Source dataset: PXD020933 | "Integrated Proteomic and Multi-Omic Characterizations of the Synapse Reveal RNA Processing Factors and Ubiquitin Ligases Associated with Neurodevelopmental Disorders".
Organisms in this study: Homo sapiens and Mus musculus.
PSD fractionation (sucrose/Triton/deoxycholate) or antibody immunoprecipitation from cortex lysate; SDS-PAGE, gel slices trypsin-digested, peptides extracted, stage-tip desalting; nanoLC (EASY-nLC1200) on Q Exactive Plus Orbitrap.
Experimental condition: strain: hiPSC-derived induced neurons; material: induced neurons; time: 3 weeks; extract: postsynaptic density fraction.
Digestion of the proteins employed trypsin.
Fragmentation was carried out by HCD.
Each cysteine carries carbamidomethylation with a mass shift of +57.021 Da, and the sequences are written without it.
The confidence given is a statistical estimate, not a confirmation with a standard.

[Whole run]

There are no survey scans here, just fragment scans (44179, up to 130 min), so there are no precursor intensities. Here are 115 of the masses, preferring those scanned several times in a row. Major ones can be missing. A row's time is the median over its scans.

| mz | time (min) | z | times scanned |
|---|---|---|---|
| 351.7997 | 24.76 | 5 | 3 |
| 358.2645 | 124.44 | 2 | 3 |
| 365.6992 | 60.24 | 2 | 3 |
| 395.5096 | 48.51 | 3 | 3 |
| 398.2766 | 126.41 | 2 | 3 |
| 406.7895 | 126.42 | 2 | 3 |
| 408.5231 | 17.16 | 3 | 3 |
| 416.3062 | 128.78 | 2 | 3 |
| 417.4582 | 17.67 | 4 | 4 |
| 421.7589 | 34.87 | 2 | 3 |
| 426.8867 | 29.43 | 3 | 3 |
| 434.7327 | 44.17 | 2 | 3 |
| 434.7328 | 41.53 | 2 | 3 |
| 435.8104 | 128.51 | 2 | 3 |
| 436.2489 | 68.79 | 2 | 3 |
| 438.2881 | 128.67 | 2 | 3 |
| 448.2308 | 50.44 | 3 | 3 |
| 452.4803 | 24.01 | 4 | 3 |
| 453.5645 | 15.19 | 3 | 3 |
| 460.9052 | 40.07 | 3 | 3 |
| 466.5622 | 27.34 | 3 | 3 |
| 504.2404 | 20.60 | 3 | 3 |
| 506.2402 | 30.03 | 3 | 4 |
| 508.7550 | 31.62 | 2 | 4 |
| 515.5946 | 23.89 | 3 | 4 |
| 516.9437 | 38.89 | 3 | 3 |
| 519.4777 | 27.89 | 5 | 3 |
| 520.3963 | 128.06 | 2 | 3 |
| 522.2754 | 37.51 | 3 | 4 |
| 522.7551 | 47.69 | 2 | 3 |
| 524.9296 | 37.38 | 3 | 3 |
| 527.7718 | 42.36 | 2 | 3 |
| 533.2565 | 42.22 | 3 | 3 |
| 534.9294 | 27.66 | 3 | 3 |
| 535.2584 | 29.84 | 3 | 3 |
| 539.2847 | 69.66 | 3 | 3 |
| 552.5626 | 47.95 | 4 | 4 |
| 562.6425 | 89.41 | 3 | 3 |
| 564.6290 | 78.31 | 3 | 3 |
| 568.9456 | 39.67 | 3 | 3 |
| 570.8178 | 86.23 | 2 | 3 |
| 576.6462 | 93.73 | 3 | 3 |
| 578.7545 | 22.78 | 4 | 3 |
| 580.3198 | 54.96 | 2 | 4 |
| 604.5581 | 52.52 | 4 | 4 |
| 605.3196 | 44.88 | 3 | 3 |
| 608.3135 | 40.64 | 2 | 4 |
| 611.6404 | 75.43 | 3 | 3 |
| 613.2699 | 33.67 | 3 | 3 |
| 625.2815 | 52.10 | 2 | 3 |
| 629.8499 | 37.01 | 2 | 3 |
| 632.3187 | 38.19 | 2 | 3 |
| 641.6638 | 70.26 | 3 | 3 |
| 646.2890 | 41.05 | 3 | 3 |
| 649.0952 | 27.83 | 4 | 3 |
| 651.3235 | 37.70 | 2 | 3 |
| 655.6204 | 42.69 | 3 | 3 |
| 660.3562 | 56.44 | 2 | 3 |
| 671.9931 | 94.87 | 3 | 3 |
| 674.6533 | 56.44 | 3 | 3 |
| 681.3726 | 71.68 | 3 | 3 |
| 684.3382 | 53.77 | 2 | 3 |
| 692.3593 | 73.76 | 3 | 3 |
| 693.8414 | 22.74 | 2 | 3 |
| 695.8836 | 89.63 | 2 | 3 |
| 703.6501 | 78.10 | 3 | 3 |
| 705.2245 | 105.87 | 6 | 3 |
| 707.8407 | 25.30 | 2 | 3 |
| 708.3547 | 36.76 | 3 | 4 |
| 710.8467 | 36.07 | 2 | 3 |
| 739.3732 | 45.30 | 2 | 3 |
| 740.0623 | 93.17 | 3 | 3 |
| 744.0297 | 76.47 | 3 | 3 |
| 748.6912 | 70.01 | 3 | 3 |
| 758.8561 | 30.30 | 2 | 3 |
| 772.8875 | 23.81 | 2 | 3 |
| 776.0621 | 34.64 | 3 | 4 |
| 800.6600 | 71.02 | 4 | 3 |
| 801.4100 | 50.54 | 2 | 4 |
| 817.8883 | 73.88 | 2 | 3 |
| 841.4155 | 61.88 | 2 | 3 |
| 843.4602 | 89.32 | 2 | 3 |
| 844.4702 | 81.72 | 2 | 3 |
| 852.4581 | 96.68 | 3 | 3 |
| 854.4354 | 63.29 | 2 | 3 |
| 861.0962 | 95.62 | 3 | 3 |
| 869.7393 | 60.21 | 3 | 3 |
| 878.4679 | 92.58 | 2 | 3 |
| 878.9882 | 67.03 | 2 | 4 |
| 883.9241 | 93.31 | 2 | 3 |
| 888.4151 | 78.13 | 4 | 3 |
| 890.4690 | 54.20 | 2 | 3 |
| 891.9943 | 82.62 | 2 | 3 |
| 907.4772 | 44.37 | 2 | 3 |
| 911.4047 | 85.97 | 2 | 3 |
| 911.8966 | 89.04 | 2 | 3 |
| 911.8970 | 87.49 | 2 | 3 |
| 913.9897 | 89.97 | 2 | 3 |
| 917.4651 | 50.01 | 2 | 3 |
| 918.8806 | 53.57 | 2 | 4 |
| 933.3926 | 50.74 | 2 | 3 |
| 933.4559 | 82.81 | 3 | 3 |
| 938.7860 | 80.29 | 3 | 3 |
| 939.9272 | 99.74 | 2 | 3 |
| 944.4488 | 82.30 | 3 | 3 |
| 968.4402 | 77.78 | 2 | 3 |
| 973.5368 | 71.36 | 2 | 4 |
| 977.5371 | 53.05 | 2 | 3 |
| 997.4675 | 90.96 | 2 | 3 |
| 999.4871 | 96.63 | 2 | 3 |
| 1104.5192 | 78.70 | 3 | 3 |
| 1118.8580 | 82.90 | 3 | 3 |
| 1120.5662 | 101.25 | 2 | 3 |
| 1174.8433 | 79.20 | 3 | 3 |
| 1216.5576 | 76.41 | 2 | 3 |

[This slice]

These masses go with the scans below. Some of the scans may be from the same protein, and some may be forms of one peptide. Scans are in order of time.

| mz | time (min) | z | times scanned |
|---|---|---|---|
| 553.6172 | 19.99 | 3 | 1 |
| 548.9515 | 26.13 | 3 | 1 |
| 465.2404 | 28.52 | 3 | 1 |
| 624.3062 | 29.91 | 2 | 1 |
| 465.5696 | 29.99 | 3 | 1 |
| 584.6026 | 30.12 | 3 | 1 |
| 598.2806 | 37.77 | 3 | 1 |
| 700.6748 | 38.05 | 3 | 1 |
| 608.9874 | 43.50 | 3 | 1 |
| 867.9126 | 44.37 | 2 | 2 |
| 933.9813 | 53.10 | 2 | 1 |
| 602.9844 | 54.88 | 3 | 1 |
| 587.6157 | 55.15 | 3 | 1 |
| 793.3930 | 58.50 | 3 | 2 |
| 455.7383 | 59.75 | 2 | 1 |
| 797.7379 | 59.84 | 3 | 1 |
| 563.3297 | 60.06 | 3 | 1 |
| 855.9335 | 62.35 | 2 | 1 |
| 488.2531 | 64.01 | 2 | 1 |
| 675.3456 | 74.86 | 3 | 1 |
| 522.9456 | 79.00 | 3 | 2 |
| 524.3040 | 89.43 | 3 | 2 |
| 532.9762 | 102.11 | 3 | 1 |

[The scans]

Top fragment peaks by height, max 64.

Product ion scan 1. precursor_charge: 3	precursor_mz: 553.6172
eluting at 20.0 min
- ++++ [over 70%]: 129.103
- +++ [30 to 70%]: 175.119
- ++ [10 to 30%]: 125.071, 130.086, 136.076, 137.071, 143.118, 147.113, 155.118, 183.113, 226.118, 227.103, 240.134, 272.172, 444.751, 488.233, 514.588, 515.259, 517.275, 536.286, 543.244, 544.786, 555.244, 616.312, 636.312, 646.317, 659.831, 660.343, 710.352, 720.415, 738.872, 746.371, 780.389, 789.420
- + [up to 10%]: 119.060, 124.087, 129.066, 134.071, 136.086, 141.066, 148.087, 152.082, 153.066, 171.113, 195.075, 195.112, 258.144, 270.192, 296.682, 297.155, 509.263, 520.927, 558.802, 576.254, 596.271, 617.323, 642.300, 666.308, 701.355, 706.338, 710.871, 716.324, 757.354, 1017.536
Best candidate: [Delta:H(2)C(2)]-VGGTSDVEVNEKKDR [fair]
From: 60 kDa heat shock protein, mitochondrial (HSPD1, P10809), if the peptide is right
Fragment matches: 155.118 a2, 175.119 y1, 183.113 b2, 240.134 b3, 444.751 y7^2, 509.263 y8^2, 543.244 b6, 558.802 y9^2, 616.312 y10^2, 642.300 b7, 659.831 y11^2, 701.355 y12-18^2, 710.352 y12^2, 738.872 y13^2, 789.420 y6, 1017.536 y8

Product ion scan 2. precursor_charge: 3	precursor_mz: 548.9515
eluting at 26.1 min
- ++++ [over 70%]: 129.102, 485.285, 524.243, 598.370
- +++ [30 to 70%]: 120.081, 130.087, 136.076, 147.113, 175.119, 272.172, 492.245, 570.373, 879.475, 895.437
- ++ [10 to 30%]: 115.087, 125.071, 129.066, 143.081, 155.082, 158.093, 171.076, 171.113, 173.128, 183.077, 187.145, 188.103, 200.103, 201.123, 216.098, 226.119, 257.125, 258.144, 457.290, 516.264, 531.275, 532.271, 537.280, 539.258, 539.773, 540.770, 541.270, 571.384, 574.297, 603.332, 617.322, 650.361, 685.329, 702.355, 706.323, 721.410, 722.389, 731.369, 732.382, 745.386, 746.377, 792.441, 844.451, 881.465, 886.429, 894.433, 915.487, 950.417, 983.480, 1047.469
Best candidate: RVASALPGM[Oxidation]ENVQEK [good]
From: Ras-related protein Rab-6B (RAB6B, Q9NRW1)
Fragment matches: 120.081 b2-17^2, 129.102 y1-18, 130.087 y1-17, 147.113 y1, 258.144 y2-18, 457.290 a5, 485.285 b5, 492.245 y9-64^2, 524.243 y9^2, 570.373 a6, 598.370 b6, 617.322 y5, 746.377 y6, 881.465 b9-18, 886.429 y8-64, 950.417 y8, 983.480 y9-64, 1047.469 y9

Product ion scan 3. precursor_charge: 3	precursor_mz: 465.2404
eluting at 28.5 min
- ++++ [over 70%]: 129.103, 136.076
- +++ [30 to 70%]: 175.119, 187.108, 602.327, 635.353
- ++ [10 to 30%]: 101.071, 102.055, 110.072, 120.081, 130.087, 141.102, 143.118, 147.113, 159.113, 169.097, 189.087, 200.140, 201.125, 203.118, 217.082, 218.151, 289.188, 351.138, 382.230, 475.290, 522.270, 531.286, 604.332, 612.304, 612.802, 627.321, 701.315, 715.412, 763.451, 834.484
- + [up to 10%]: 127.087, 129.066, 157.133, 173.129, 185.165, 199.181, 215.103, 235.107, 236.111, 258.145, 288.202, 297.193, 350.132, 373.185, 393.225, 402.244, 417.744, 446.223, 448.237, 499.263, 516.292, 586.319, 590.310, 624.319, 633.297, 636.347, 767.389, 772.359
Best candidate: DVRQQYESVAAK [firm]
From: Vimentin (VIM, P08670)
Fragment matches: 101.071 immonium Q, 102.055 immonium E, 129.103 y1-18, 130.087 y1-17, 136.076 immonium Y, 147.113 y1, 187.108 a2, 200.140 y2-18, 201.125 y2-17, 215.103 b2, 218.151 y2, 258.145 int. SVA, 289.188 y3, 475.290 y5, 499.263 b4, 586.319 y6-18, 590.310 y10^2, 604.332 y6, 627.321 b5, 767.389 y7

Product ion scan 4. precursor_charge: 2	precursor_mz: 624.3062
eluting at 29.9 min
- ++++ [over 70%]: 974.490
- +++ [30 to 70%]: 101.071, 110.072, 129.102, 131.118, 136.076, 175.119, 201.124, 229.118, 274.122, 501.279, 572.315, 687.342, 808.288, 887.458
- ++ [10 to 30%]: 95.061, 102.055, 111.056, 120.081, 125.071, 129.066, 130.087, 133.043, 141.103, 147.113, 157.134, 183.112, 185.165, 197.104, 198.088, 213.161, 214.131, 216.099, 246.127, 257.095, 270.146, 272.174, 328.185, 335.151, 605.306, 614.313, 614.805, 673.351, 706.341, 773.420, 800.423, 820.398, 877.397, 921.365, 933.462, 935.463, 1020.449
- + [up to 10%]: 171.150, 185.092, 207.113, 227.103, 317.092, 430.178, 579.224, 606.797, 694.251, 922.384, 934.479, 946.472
Best candidate: LCSSLDAPQTR [firm]
From: Netrin receptor UNC5C (UNC5C, O95185)
Fragment matches: 101.071 immonium Q, 133.043 immonium C(cam), 175.119 y1, 246.127 a2, 274.122 b2, 430.178 b4-18, 501.279 y4, 572.315 y5, 687.342 y6, 800.423 y7, 887.458 y8, 974.490 y9

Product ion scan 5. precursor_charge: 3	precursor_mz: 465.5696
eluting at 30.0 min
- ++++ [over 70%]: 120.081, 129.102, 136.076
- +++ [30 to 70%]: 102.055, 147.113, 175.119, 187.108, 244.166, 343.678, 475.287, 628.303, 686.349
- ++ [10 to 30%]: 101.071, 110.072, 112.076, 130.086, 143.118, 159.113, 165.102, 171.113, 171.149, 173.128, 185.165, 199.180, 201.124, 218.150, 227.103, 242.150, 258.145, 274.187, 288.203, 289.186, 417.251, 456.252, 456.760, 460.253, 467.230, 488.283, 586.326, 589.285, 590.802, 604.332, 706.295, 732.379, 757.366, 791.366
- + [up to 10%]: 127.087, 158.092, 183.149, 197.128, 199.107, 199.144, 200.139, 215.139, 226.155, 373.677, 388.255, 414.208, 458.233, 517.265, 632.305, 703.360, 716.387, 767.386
Against scan 3, this peptide measures about 0.99 Da heavier. Recurring here: scan 3's y1, y2, y3, y5, y6 and y7. Shifted by that mass, divided by the ion's charge: scan 3's b5 to 628.303, y10^2 to 590.802.
Best candidate: DVRQQ[Deamidated]YESVAAK [tentative]; DVRQ[Deamidated]QYESVAAK [tentative]
Localization is not certain.
From: Vimentin (VIM, P08670)
Fragment matches (top candidate): 101.071 immonium Q, 102.055 immonium E, 129.102 y1-18, 130.086 y1-17, 136.076 immonium Y, 147.113 y1, 187.108 a2, 200.139 y2-18, 201.124 y2-17, 218.150 y2, 242.150 int. VAA, 258.145 int. SVA, 289.186 y3, 388.255 y4, 414.208 int. RQQ[Deamidated], 475.287 y5, 586.326 y6-18, 589.285 b10^2, 590.802 y10^2, 604.332 y6, 628.303 b5, 767.386 y7, 791.366 b6

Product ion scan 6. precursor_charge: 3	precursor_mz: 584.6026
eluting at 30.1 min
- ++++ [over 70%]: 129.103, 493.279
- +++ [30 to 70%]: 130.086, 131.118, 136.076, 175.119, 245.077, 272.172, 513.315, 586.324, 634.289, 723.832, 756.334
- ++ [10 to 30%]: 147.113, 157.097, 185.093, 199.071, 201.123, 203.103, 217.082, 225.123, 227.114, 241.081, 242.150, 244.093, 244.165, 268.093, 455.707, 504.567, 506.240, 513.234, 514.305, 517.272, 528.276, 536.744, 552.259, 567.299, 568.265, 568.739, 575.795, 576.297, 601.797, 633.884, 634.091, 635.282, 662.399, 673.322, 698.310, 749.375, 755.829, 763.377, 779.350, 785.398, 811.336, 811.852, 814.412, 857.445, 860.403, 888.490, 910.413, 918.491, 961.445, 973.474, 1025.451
Best candidate: LQDEIQN[Deamidated]M[Oxidation]KEEMAR [good]; LQDEIQ[Deamidated]NM[Oxidation]KEEMAR [speculative]
Localization is not certain.
From: Vimentin (VIM, P08670)
Fragment matches (top candidate): 175.119 y1, 225.123 b2-17, 242.150 b2, 455.707 y7^2, 506.240 y4, 568.739 y9-17^2, 635.282 y5, 698.310 y11^2, 723.832 y12-64^2, 755.829 y12^2, 756.334 y12^2 13C, 763.377 y6, 910.413 y7, 961.445 y8-64

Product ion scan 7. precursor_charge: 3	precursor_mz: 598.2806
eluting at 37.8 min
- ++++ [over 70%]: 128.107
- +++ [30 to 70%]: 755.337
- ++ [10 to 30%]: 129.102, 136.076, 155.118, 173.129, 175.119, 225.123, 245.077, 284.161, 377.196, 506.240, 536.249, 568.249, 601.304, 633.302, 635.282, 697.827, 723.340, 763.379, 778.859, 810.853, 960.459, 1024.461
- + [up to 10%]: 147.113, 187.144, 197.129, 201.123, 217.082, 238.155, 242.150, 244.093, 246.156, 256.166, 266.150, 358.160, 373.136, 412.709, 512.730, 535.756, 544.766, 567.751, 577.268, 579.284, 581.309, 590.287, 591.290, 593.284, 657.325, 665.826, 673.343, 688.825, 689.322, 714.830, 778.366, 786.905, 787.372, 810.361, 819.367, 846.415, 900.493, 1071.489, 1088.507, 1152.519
Compared with scan 6, the neutral mass is about 41.03 Da heavier. Shared peaks include that scan's y1, y4, y5 and y6.
Best candidate: [Acetyl]-LQDEIQNM[Oxidation]KEEMAR [fair]
From: Vimentin (VIM, P08670), if the peptide is right
Fragment matches: 128.107 a1, 175.119 y1, 217.082 int. DE-28, 242.150 int. IQ, 244.093 int. QD, 245.077 int. DE, 246.156 y2, 256.166 a2, 266.150 b2-18, 284.161 b2, 358.160 int. DEI, 373.136 int. QDE, 377.196 y3, 506.240 y4, 512.730 y8^2, 567.751 y9-18^2, 568.249 y9-17^2, 601.304 y10-64^2, 633.302 y10^2, 635.282 y5, 665.826 y11-64^2, 688.825 y11-18^2, 689.322 y11-18^2 13C, 697.827 y11^2, 723.340 y12-64^2, 755.337 y12^2, 763.379 y6, 787.372 y13-64^2, 810.361 y13-18^2, 810.853 y13-17^2, 819.367 y13^2, 846.415 y7-64, 960.459 y8-64, 1024.461 y8, 1152.519 y9

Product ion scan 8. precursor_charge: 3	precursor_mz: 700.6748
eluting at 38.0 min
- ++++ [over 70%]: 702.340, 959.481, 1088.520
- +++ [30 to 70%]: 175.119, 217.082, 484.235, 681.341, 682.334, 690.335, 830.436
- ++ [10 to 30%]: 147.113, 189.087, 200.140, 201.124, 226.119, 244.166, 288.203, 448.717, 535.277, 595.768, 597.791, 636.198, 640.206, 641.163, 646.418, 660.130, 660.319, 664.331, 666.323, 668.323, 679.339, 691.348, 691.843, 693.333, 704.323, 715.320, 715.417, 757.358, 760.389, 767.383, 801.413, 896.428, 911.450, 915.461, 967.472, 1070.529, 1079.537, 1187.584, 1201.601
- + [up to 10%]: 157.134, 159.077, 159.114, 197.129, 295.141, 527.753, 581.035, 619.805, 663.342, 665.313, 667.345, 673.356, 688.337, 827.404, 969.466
Best candidate: M[Oxidation]PPRTPAEASSTGQTGPQSAL [good]
From: Small ribosomal subunit protein mS40 (MRPS18B, Q9Y676)
Fragment matches: 448.717 b8^2, 484.235 b9^2, 527.753 b10^2, 673.356 y7, 679.339 parent-64^3, 767.383 b7, 801.413 y8, 896.428 b8, 959.481 y10, 967.472 b9

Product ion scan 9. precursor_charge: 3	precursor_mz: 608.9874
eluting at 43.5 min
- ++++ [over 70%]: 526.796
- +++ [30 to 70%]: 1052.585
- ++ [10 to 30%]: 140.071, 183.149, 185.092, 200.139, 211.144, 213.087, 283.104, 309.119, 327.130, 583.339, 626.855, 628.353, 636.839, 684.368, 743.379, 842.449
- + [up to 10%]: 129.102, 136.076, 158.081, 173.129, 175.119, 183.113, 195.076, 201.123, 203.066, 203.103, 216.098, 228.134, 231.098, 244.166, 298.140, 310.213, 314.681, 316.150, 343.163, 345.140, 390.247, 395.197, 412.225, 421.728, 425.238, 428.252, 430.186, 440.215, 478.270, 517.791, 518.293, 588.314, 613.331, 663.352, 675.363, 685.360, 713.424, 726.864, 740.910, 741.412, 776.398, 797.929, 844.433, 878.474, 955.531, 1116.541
Best candidate: ETNLDSLPLVDTHSKR [firm]
From: Vimentin (VIM, P08670)
Fragment matches: 173.129 int. SL-28, 175.119 y1, 183.113 int. SL-18, 183.149 int. LP-28, 200.139 int. NL-28, 201.123 int. SL, 203.066 int. DS, 203.103 a2, 211.144 int. LP, 213.087 b2-18, 216.098 int. TN, 228.134 int. NL, 231.098 b2, 298.140 int. LDS-18, 310.213 int. PLV, 314.681 y5^2, 316.150 int. LDS, 327.130 b3-18, 343.163 int. NLD, 345.140 b3, 390.247 y3, 421.728 y7^2, 425.238 int. PLVD, 440.215 b4-18, 478.270 y8^2, 517.791 y9-18^2, 518.293 y9-18^2 13C, 526.796 y9^2, 583.339 y10^2, 626.855 y11^2, 628.353 y5, 675.363 y12-18^2, 684.368 y12^2, 740.910 y13^2, 741.412 y13^2 13C, 743.379 y6, 797.929 y14^2, 842.449 y7, 955.531 y8, 1052.585 y9

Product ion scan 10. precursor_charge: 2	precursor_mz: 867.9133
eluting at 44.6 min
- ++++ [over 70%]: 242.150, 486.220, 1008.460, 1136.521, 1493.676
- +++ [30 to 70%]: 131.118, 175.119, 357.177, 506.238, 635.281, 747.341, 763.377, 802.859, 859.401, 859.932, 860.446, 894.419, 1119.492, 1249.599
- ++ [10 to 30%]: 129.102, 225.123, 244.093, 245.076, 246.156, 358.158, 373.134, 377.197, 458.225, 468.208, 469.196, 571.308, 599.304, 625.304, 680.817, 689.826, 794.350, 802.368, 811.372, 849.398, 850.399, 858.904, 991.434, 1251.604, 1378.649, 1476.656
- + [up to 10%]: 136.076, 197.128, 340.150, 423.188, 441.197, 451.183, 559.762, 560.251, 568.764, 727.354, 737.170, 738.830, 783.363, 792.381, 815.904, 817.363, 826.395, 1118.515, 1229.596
Compared with scan 6, this peptide measures about 16.97 Da lighter. Shared peaks include that scan's b2, y1, y4, y5 and y6. Shifted by that mass, divided by the ion's charge: that scan's y11^2 to 689.826, y12^2 to 747.341.
Best candidate: LQDEIQNMKEEMAR [firm]
From: Vimentin (VIM, P08670)
Fragment matches: 175.119 y1, 225.123 b2-17, 242.150 b2, 244.093 int. QD, 245.076 int. DE, 246.156 y2, 340.150 b3-17, 357.177 b3, 358.158 int. DEI, 373.134 int. QDE, 377.197 y3, 458.225 a4, 468.208 b4-18, 469.196 b4-17, 486.220 b4, 506.238 y4, 559.762 y9-18^2, 560.251 y9-17^2, 568.764 y9^2, 571.308 a5, 599.304 b5, 625.304 y10^2, 635.281 y5, 680.817 y11-18^2, 689.826 y11^2, 738.830 y12-17^2, 747.341 y12^2, 763.377 y6, 802.368 y13-18^2, 802.859 y13-17^2, 811.372 y13^2, 858.904 parent-18^2, 859.401 parent-17^2, 894.419 y7, 991.434 y8-17, 1008.460 y8, 1118.515 y9-18, 1119.492 y9-17, 1136.521 y9, 1249.599 y10, 1378.649 y11, 1476.656 y12-17, 1493.676 y12

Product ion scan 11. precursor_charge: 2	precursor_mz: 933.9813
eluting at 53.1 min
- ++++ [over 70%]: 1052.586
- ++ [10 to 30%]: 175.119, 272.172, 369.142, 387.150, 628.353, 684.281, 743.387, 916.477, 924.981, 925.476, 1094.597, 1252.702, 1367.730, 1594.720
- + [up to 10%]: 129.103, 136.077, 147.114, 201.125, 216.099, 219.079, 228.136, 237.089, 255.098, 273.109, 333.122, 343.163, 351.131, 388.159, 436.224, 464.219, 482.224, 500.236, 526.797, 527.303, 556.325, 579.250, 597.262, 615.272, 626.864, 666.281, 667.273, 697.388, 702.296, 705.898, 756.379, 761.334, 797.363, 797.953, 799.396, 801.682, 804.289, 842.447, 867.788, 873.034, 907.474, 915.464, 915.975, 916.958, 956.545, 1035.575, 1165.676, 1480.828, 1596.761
Against scan 9, this peptide measures about 42.01 Da heavier. Recurring here: scan 9's y1, y5, y6, y7, y9, y9^2 and y11^2. Shifted by that mass: scan 9's b2 to 273.109, b3 to 387.150.
Best candidate: [Acetyl]-ETNLDSLPLVDTHSKR [good]
From: Vimentin (VIM, P08670)
Fragment matches: 175.119 y1, 201.125 int. SL, 216.099 int. TN, 228.136 int. NL, 255.098 b2-18, 273.109 b2, 343.163 int. NLD, 369.142 b3-18, 387.150 b3, 482.224 b4-18, 500.236 b4, 526.797 y9^2, 527.303 y4, 597.262 b5-18, 615.272 b5, 626.864 y11^2, 628.353 y5, 684.281 b6-18, 702.296 b6, 743.387 y6, 797.363 b7-18, 842.447 y7, 924.981 parent-18^2, 925.476 parent-17^2, 1035.575 y9-17, 1052.586 y9, 1165.676 y10, 1252.702 y11, 1367.730 y12, 1480.828 y13

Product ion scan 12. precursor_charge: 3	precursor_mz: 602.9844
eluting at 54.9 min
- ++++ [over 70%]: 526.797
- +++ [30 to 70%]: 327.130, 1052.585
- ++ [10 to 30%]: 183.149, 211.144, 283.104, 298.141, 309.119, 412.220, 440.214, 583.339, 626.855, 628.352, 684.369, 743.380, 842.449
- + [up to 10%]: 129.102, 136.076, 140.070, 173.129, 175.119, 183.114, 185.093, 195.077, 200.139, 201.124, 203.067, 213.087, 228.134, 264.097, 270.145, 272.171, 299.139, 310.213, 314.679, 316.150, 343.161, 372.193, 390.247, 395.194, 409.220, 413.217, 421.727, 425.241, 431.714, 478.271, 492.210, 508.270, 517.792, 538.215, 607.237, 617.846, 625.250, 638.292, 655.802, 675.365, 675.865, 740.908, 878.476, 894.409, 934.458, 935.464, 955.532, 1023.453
Compared with scan 9, this peptide measures about 18.01 Da lighter. Shared peaks include that scan's y8, y8^2, y9, y9^2, y10^2, y11^2, y12^2 and y13^2. Shifted by that mass: scan 9's b2 to 213.087, b3 to 327.130.
Best candidate: E[Dehydrated]TNLDSLPLVDTHSKR [tentative]; ET[Dehydrated]NLDSLPLVDTHSKR [speculative]
Localization is not certain.
From: Vimentin (VIM, P08670)
Fragment matches (top candidate): 173.129 int. SL-28, 175.119 y1, 183.114 int. SL-18, 183.149 int. LP-28, 185.093 a2, 195.077 b2-18, 200.139 int. NL-28, 201.124 int. SL, 203.067 int. DS, 211.144 int. LP, 213.087 b2, 228.134 int. NL, 298.141 int. LDS-18, 309.119 b3-18, 310.213 int. PLV, 314.679 y5^2, 316.150 int. LDS, 327.130 b3, 343.161 int. NLD, 372.193 y6^2, 390.247 y3, 412.220 a4, 413.217 y7-17^2, 421.727 y7^2, 425.241 int. PLVD, 440.214 b4, 478.271 y8^2, 517.792 y9-18^2, 526.797 y9^2, 538.215 b5-17, 583.339 y10^2, 617.846 y11-18^2, 625.250 b6-17, 626.855 y11^2, 628.352 y5, 675.365 y12-18^2, 675.865 y12-18^2 13C, 684.369 y12^2, 740.908 y13^2, 743.380 y6, 842.449 y7, 955.532 y8, 1052.585 y9

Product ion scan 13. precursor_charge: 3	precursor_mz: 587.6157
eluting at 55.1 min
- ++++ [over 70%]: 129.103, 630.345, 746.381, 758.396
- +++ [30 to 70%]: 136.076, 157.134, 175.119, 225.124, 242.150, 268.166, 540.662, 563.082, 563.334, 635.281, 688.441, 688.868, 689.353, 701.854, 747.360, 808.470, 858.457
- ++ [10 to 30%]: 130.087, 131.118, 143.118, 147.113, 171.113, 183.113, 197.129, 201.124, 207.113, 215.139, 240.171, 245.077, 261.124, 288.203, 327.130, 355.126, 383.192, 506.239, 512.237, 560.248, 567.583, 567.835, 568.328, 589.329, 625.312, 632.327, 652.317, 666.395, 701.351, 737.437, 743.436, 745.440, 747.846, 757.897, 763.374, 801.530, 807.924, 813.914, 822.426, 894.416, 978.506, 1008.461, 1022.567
Relative to scan 10, the neutral mass is about 26.01 Da heavier. Shared peaks include scan 10's y1, y4, y5, y6, y7 and y8. Shifted by that mass: that scan's b2 to 268.166, b3 to 383.192, b4 to 512.237, b5 to 625.312.
Best candidate: [Delta:H(2)C(2)]-LQDEIQNMKEEMAR [fair]
From: Vimentin (VIM, P08670), if the peptide is right
Fragment matches: 175.119 y1, 240.171 a2, 268.166 b2, 383.192 b3, 506.239 y4, 512.237 b4, 560.248 y9-17^2, 625.312 b5, 635.281 y5, 763.374 y6, 894.416 y7, 1008.461 y8

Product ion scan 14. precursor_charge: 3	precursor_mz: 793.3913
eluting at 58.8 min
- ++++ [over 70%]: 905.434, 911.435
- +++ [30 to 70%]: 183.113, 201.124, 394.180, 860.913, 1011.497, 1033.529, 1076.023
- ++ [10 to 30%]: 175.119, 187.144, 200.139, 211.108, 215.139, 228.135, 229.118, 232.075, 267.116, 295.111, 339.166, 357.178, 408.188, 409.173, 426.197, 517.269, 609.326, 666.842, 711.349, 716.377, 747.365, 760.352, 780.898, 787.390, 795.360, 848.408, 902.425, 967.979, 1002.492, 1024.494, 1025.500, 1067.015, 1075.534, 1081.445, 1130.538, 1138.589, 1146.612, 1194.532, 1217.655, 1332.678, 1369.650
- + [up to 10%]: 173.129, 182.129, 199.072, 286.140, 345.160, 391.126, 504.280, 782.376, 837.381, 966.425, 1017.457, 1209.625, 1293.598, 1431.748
Best candidate: Q[Deamidated]VQSLTCEVDALKGTNESLER [good]
From: Vimentin (VIM, P08670)
Fragment matches: 175.119 y1, 187.144 int. LT-28, 200.139 int. VQ-28, 201.124 a2, 211.108 b2-18, 215.139 int. LT, 228.135 int. VQ, 229.118 b2, 286.140 int. VDA, 339.166 b3-18, 357.178 b3, 391.126 int. TCE, 426.197 b4-18, 504.280 y4, 517.269 y9^2, 609.326 y11^2, 666.842 y12^2, 716.377 y13^2, 747.365 y6, 780.898 y14^2, 787.390 parent-18^3, 848.408 y7, 860.913 y15^2, 902.425 y16-18^2, 905.434 y8, 911.435 y16^2, 967.979 y17^2, 1002.492 y18-18^2, 1011.497 y18^2, 1033.529 y9, 1067.015 y19-17^2, 1075.534 y19^2, 1146.612 y10, 1217.655 y11, 1332.678 y12, 1431.748 y13

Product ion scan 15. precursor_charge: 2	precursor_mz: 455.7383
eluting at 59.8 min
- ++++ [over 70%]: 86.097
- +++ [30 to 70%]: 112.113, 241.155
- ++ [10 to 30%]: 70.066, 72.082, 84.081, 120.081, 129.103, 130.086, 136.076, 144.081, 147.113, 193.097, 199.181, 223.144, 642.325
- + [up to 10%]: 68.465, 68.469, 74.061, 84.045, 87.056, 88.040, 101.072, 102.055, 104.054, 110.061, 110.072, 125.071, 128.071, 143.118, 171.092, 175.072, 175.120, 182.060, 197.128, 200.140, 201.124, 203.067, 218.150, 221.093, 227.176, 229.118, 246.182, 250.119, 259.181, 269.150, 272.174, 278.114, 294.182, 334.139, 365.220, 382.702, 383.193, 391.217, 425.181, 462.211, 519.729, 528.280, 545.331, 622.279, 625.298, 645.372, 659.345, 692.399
Best candidate: [Delta:H(2)C(2)]-ELNYFAK [good]
From: Phosphoglycerate kinase 1 (PGK1, P00558)
Fragment matches: 84.045 immonium E-18, 84.081 immonium K-17, 86.097 immonium L/I, 87.056 immonium N, 102.055 immonium E, 120.081 immonium F, 128.071 a1, 129.103 y1-18, 130.086 y1-17, 136.076 immonium Y, 147.113 y1, 200.140 y2-18, 201.124 y2-17, 218.150 y2, 241.155 a2, 250.119 int. NY-28, 269.150 b2, 278.114 int. NY, 365.220 y3, 383.193 b3, 425.181 int. NYF, 528.280 y4, 625.298 y5-17, 642.325 y5

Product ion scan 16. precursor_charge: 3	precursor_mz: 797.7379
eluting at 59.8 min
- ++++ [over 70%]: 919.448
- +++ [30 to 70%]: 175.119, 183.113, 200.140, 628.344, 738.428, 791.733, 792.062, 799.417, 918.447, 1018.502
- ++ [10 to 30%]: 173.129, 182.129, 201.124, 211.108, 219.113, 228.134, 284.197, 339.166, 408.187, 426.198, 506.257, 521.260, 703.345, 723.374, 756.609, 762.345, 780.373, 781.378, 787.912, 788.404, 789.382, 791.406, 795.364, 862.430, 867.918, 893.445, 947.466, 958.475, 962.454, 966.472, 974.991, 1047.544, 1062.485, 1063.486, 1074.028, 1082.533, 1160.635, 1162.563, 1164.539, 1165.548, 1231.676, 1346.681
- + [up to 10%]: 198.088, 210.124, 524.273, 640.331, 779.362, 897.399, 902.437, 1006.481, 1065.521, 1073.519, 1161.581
Best candidate: QVQSLTCEVDALKGTNE[Methyl]SLER [tentative]; QVQSLTCEVDALKGTNESLE[Methyl]R [tentative]
Localization is not certain.
From: Vimentin (VIM, P08670)
Fragment matches (top candidate): 173.129 int. SL-28, 175.119 y1, 183.113 int. SL-18, 200.140 a2, 201.124 int. SL, 210.124 b2-18, 211.108 b2-17, 228.134 b2, 339.166 b3-17, 426.198 b4-17, 524.273 y9^2, 640.331 b6-17, 723.374 y13^2, 787.912 y14^2, 791.733 parent-18^3, 792.062 parent-17^3, 862.430 y7, 867.918 y15^2, 902.437 y8-17, 918.447 y16^2, 919.448 y8, 966.472 y17-17^2, 974.991 y17^2, 1018.502 y18^2, 1047.544 y9, 1073.519 y19-18^2, 1074.028 y19-17^2, 1082.533 y19^2, 1160.635 y10, 1231.676 y11, 1346.681 y12

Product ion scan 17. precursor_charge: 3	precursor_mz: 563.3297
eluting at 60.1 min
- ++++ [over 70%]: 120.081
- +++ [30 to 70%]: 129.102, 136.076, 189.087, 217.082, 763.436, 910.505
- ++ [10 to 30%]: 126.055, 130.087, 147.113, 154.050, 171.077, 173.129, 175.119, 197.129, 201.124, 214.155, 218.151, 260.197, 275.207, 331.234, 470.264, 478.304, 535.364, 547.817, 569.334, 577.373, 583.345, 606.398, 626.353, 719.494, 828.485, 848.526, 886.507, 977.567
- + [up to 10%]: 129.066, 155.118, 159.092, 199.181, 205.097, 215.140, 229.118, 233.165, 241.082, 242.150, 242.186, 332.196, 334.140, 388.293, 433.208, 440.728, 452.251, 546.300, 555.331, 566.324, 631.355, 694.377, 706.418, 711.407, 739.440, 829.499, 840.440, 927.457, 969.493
Best candidate: [Delta:H(2)C(2)]-KVESLQEEIAFLKK [fair]
From: Vimentin (VIM, P08670), if the peptide is right
Fragment matches: 120.081 immonium F, 129.102 y1-18, 130.087 y1-17, 147.113 y1, 155.118 b1, 275.207 y2, 332.196 int. IAF, 388.293 y3, 452.251 b4-18, 470.264 b4, 535.364 y4, 566.324 b5-17, 583.345 b5, 606.398 y5, 694.377 b6-17, 711.407 b6, 840.440 b7, 848.526 y7, 969.493 b8, 977.567 y8

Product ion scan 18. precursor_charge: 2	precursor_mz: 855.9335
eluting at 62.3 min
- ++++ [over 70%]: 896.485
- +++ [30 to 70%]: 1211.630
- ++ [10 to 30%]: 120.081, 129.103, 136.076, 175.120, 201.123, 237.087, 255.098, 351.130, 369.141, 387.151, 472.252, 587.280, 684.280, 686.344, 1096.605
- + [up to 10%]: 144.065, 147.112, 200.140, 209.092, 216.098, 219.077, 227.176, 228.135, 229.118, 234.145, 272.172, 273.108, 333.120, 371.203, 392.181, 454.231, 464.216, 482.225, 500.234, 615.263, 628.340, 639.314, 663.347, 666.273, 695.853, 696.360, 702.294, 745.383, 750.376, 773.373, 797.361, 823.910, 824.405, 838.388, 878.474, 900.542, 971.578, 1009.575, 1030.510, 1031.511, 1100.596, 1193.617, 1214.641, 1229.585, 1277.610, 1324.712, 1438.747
Against scan 11, the neutral mass is about 156.10 Da lighter. The peaks in common include scan 11's b2, b3, b4, b5 and b6. Shifted by that mass: scan 11's y4 to 371.203 (y3 here), y5 to 472.252 (y4 here), y6 to 587.280 (y5 here), y7 to 686.344 (y6 here), y9 to 896.485 (y8 here).
Best candidate: [Acetyl]-ETNLDSLPLVDTHSK [good]
From: Vimentin (VIM, P08670)
Fragment matches: 129.103 y1-18, 144.065 a1, 147.112 y1, 200.140 int. NL-28, 201.123 int. SL, 216.098 int. TN, 228.135 int. NL, 229.118 int. LD, 234.145 y2, 255.098 b2-18, 273.108 b2, 369.141 b3-18, 371.203 y3, 387.151 b3, 472.252 y4, 482.225 b4-18, 500.234 b4, 587.280 y5, 615.263 b5, 663.347 int. PLVDTH, 684.280 b6-18, 686.344 y6, 702.294 b6, 797.361 b7-18, 878.474 y8-18, 896.485 y8, 1009.575 y9, 1096.605 y10, 1193.617 y11-18, 1211.630 y11, 1324.712 y12, 1438.747 y13

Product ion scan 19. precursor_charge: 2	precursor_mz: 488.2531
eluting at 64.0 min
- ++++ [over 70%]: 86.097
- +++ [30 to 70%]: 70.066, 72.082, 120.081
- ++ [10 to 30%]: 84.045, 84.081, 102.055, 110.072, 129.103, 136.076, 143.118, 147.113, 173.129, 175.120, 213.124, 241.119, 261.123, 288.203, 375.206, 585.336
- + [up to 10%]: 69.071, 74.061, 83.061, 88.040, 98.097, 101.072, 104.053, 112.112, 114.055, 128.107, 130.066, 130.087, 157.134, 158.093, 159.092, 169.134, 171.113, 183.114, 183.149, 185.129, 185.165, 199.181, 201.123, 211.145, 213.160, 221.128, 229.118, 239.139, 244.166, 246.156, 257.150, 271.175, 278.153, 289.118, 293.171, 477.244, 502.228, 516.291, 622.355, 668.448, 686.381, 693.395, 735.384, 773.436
Best candidate: [Delta:H(2)C(2)]-VDFNVPMK [fair]
From: Phosphoglycerate kinase 1 (PGK1, P00558) (or a close relative), if the peptide is right
Fragment matches: 70.066 immonium P, 72.082 immonium V, 84.081 immonium K-17, 88.040 immonium D, 98.097 a1, 104.053 immonium M, 120.081 immonium F, 129.103 y1-18, 130.087 y1-17, 147.113 y1, 213.124 a2, 241.119 b2, 278.153 y2, 375.206 y3, 502.228 b4, 735.384 y6

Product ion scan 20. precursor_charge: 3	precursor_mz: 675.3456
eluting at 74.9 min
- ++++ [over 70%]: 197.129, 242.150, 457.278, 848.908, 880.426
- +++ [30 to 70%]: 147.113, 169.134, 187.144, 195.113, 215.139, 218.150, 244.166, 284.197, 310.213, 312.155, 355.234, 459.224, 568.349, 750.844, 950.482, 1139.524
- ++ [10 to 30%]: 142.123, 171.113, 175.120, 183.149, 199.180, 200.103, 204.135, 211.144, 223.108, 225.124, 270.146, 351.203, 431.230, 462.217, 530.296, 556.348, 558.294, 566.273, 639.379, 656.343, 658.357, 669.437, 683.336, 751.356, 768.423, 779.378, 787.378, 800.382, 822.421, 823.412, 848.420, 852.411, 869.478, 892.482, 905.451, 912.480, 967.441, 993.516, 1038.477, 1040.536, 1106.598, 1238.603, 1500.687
Best candidate: ITLPVDFVTADKFDEN[Deamidated]AK [firm]
From: Phosphoglycerate kinase 1 (PGK1, P00558)
Fragment matches: 147.113 y1, 187.144 a2, 197.129 b2-18, 215.139 b2, 218.150 y2, 310.213 b3-18, 312.155 int. PVD, 459.224 int. PVDF, 462.217 y4, 558.294 int. PVDFV, 566.273 y15^3, 639.379 b6, 750.844 y13^2, 800.382 y14^2, 848.908 y15^2, 852.411 y7, 905.451 y16^2, 967.441 y8, 1038.477 y9, 1139.524 y10, 1238.603 y11, 1500.687 y13

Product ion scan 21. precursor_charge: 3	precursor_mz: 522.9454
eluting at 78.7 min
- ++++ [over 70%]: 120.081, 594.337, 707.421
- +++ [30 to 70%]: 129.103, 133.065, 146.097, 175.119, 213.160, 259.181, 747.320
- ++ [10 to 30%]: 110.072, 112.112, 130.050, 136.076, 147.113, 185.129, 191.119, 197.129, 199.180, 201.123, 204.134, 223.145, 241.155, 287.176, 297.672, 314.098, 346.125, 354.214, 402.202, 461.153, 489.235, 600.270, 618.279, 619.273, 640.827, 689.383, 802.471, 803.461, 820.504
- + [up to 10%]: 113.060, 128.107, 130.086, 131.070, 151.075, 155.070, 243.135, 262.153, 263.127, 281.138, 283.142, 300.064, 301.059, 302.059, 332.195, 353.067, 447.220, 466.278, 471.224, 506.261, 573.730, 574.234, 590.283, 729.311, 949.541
Best candidate: [Delta:H(2)C(2)]-IFDSEEILAGYKR [good]
From: Asparagine--tRNA ligase, cytoplasmic (NARS1, O43776)
Fragment matches: 112.112 a1, 120.081 immonium F, 136.076 immonium Y, 175.119 y1, 185.129 int. LA, 243.135 int. EI, 259.181 a2, 262.153 y4^2, 287.176 b2, 297.672 y5^2, 346.125 int. SEE, 354.214 y6^2, 402.202 b3, 461.153 int. DSEE, 466.278 y3, 471.224 b4-18, 489.235 b4, 590.283 a5, 594.337 y5, 600.270 b5-18, 618.279 b5, 640.827 y11^2, 707.421 y6, 729.311 b6-18, 747.320 b6, 820.504 y7, 949.541 y8

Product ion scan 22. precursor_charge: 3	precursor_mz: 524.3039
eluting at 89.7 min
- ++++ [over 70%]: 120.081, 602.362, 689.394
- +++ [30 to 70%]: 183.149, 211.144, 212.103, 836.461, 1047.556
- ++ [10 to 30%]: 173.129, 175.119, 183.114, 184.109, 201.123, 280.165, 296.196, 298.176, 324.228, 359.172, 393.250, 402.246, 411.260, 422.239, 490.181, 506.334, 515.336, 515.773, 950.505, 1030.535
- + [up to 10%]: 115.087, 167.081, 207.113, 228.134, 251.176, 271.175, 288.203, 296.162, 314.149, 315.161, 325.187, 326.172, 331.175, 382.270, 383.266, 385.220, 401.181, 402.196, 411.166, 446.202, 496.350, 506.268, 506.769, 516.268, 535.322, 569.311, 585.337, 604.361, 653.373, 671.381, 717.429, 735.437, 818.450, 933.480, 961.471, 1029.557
Best candidate: ISLPLPNFSSLNLR [firm]
From: Vimentin (VIM, P08670)
Fragment matches: 120.081 immonium F, 173.129 a2, 175.119 y1, 183.114 b2-18, 183.149 int. LP-28, 184.109 int. PN-28, 201.123 b2, 211.144 int. LP, 212.103 int. PN, 228.134 int. LN, 271.175 y2-17, 280.165 int. SLP-18, 288.203 y2, 296.196 b3-18, 298.176 int. SLP, 324.228 int. LPL, 325.187 int. LPN, 359.172 int. PNF, 383.266 a4, 385.220 y3-17, 393.250 b4-18, 402.196 int. SSLN, 402.246 y3, 411.260 b4, 422.239 int. PLPN, 446.202 int. PNFS, 506.334 b5-18, 515.773 y9-17^2, 569.311 int. PLPNF, 585.337 y5-17, 602.362 y5, 671.381 y6-18, 689.394 y6, 717.429 b7-18, 735.437 b7, 818.450 y7-18, 836.461 y7, 933.480 y8-17, 950.505 y8, 1029.557 y9-18, 1030.535 y9-17, 1047.556 y9

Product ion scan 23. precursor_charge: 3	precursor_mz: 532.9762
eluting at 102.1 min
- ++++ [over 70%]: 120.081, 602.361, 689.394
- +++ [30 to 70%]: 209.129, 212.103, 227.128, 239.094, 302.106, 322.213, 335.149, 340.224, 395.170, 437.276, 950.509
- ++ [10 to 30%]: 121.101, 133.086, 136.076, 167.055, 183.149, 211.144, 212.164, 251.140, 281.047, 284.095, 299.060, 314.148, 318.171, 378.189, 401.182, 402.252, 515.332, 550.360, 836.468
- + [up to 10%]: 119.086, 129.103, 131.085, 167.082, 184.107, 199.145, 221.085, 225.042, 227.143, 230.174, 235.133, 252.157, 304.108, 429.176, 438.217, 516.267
Relative to scan 22, the neutral mass is about 26.02 Da heavier. Recurring here: scan 22's y3, y5, y6, y7 and y8. Shifted by that mass: scan 22's b2 to 227.143, b4 to 437.276.
Best candidate: [Delta:H(2)C(2)]-ISLPLPNFSSLNLR [good]
From: Vimentin (VIM, P08670)
Fragment matches: 120.081 immonium F, 183.149 int. LP-28, 184.107 int. PN-28, 199.145 a2, 209.129 b2-18, 211.144 int. LP, 212.103 int. PN, 227.143 b2, 322.213 b3-18, 340.224 b3, 402.252 y3, 437.276 b4, 515.332 y4, 550.360 b5, 602.361 y5, 689.394 y6, 836.468 y7, 950.509 y8

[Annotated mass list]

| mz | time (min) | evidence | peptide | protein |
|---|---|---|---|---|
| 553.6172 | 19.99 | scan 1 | [Delta:H(2)C(2)]-VGGTSDVEVNEKKDR (uncertain) | HSPD1, if the peptide is right |
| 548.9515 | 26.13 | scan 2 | RVASALPGM[Oxidation]ENVQEK | RAB6B |
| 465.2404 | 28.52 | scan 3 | DVRQQYESVAAK | VIM |
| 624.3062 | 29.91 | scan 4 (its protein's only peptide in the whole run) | LCSSLDAPQTR | UNC5C (rests on one peptide) |
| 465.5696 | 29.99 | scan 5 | DVRQQ[Deamidated]YESVAAK (site uncertain) | VIM |
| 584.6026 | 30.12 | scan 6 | LQDEIQN[Deamidated]M[Oxidation]KEEMAR (site uncertain) | VIM |
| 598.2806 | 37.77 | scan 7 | [Acetyl]-LQDEIQNM[Oxidation]KEEMAR (uncertain) | VIM, if the peptide is right |
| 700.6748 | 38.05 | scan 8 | M[Oxidation]PPRTPAEASSTGQTGPQSAL | MRPS18B |
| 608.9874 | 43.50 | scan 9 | ETNLDSLPLVDTHSKR | VIM |
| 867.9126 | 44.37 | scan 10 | LQDEIQNMKEEMAR | VIM |
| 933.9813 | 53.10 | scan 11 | [Acetyl]-ETNLDSLPLVDTHSKR | VIM |
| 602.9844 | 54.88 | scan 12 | E[Dehydrated]TNLDSLPLVDTHSKR (site uncertain) | VIM |
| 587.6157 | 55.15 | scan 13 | [Delta:H(2)C(2)]-LQDEIQNMKEEMAR (uncertain) | VIM, if the peptide is right |
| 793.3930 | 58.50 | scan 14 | Q[Deamidated]VQSLTCEVDALKGTNESLER | VIM |
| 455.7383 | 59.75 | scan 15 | [Delta:H(2)C(2)]-ELNYFAK | PGK1 |
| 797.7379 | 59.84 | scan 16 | QVQSLTCEVDALKGTNE[Methyl]SLER (site uncertain) | VIM |
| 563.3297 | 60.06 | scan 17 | [Delta:H(2)C(2)]-KVESLQEEIAFLKK (uncertain) | VIM, if the peptide is right |
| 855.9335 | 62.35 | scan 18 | [Acetyl]-ETNLDSLPLVDTHSK | VIM |
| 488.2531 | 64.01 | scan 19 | [Delta:H(2)C(2)]-VDFNVPMK (uncertain) | PGK1 (or a close relative), if the peptide is right |
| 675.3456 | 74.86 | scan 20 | ITLPVDFVTADKFDEN[Deamidated]AK | PGK1 |
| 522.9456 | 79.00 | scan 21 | [Delta:H(2)C(2)]-IFDSEEILAGYKR | NARS1 |
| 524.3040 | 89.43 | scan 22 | ISLPLPNFSSLNLR | VIM |
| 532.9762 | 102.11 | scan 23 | [Delta:H(2)C(2)]-ISLPLPNFSSLNLR | VIM |

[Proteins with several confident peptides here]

- Scans 3, 5, 6, 9, 10, 11, 12, 14, 16, 18, 22 and 23: 6 peptides of Vimentin (VIM, P08670). These scans cover residues 271-282, 322-342, 365-378 and 411-440 of its 466 residues. Scans 7, 13 and 17 may belong here too.
- Scans 15 and 20: 2 peptides of Phosphoglycerate kinase 1 (PGK1, P00558). These scans cover residues 193-199 and 280-297 of its 417 residues. Scan 19 may belong here too.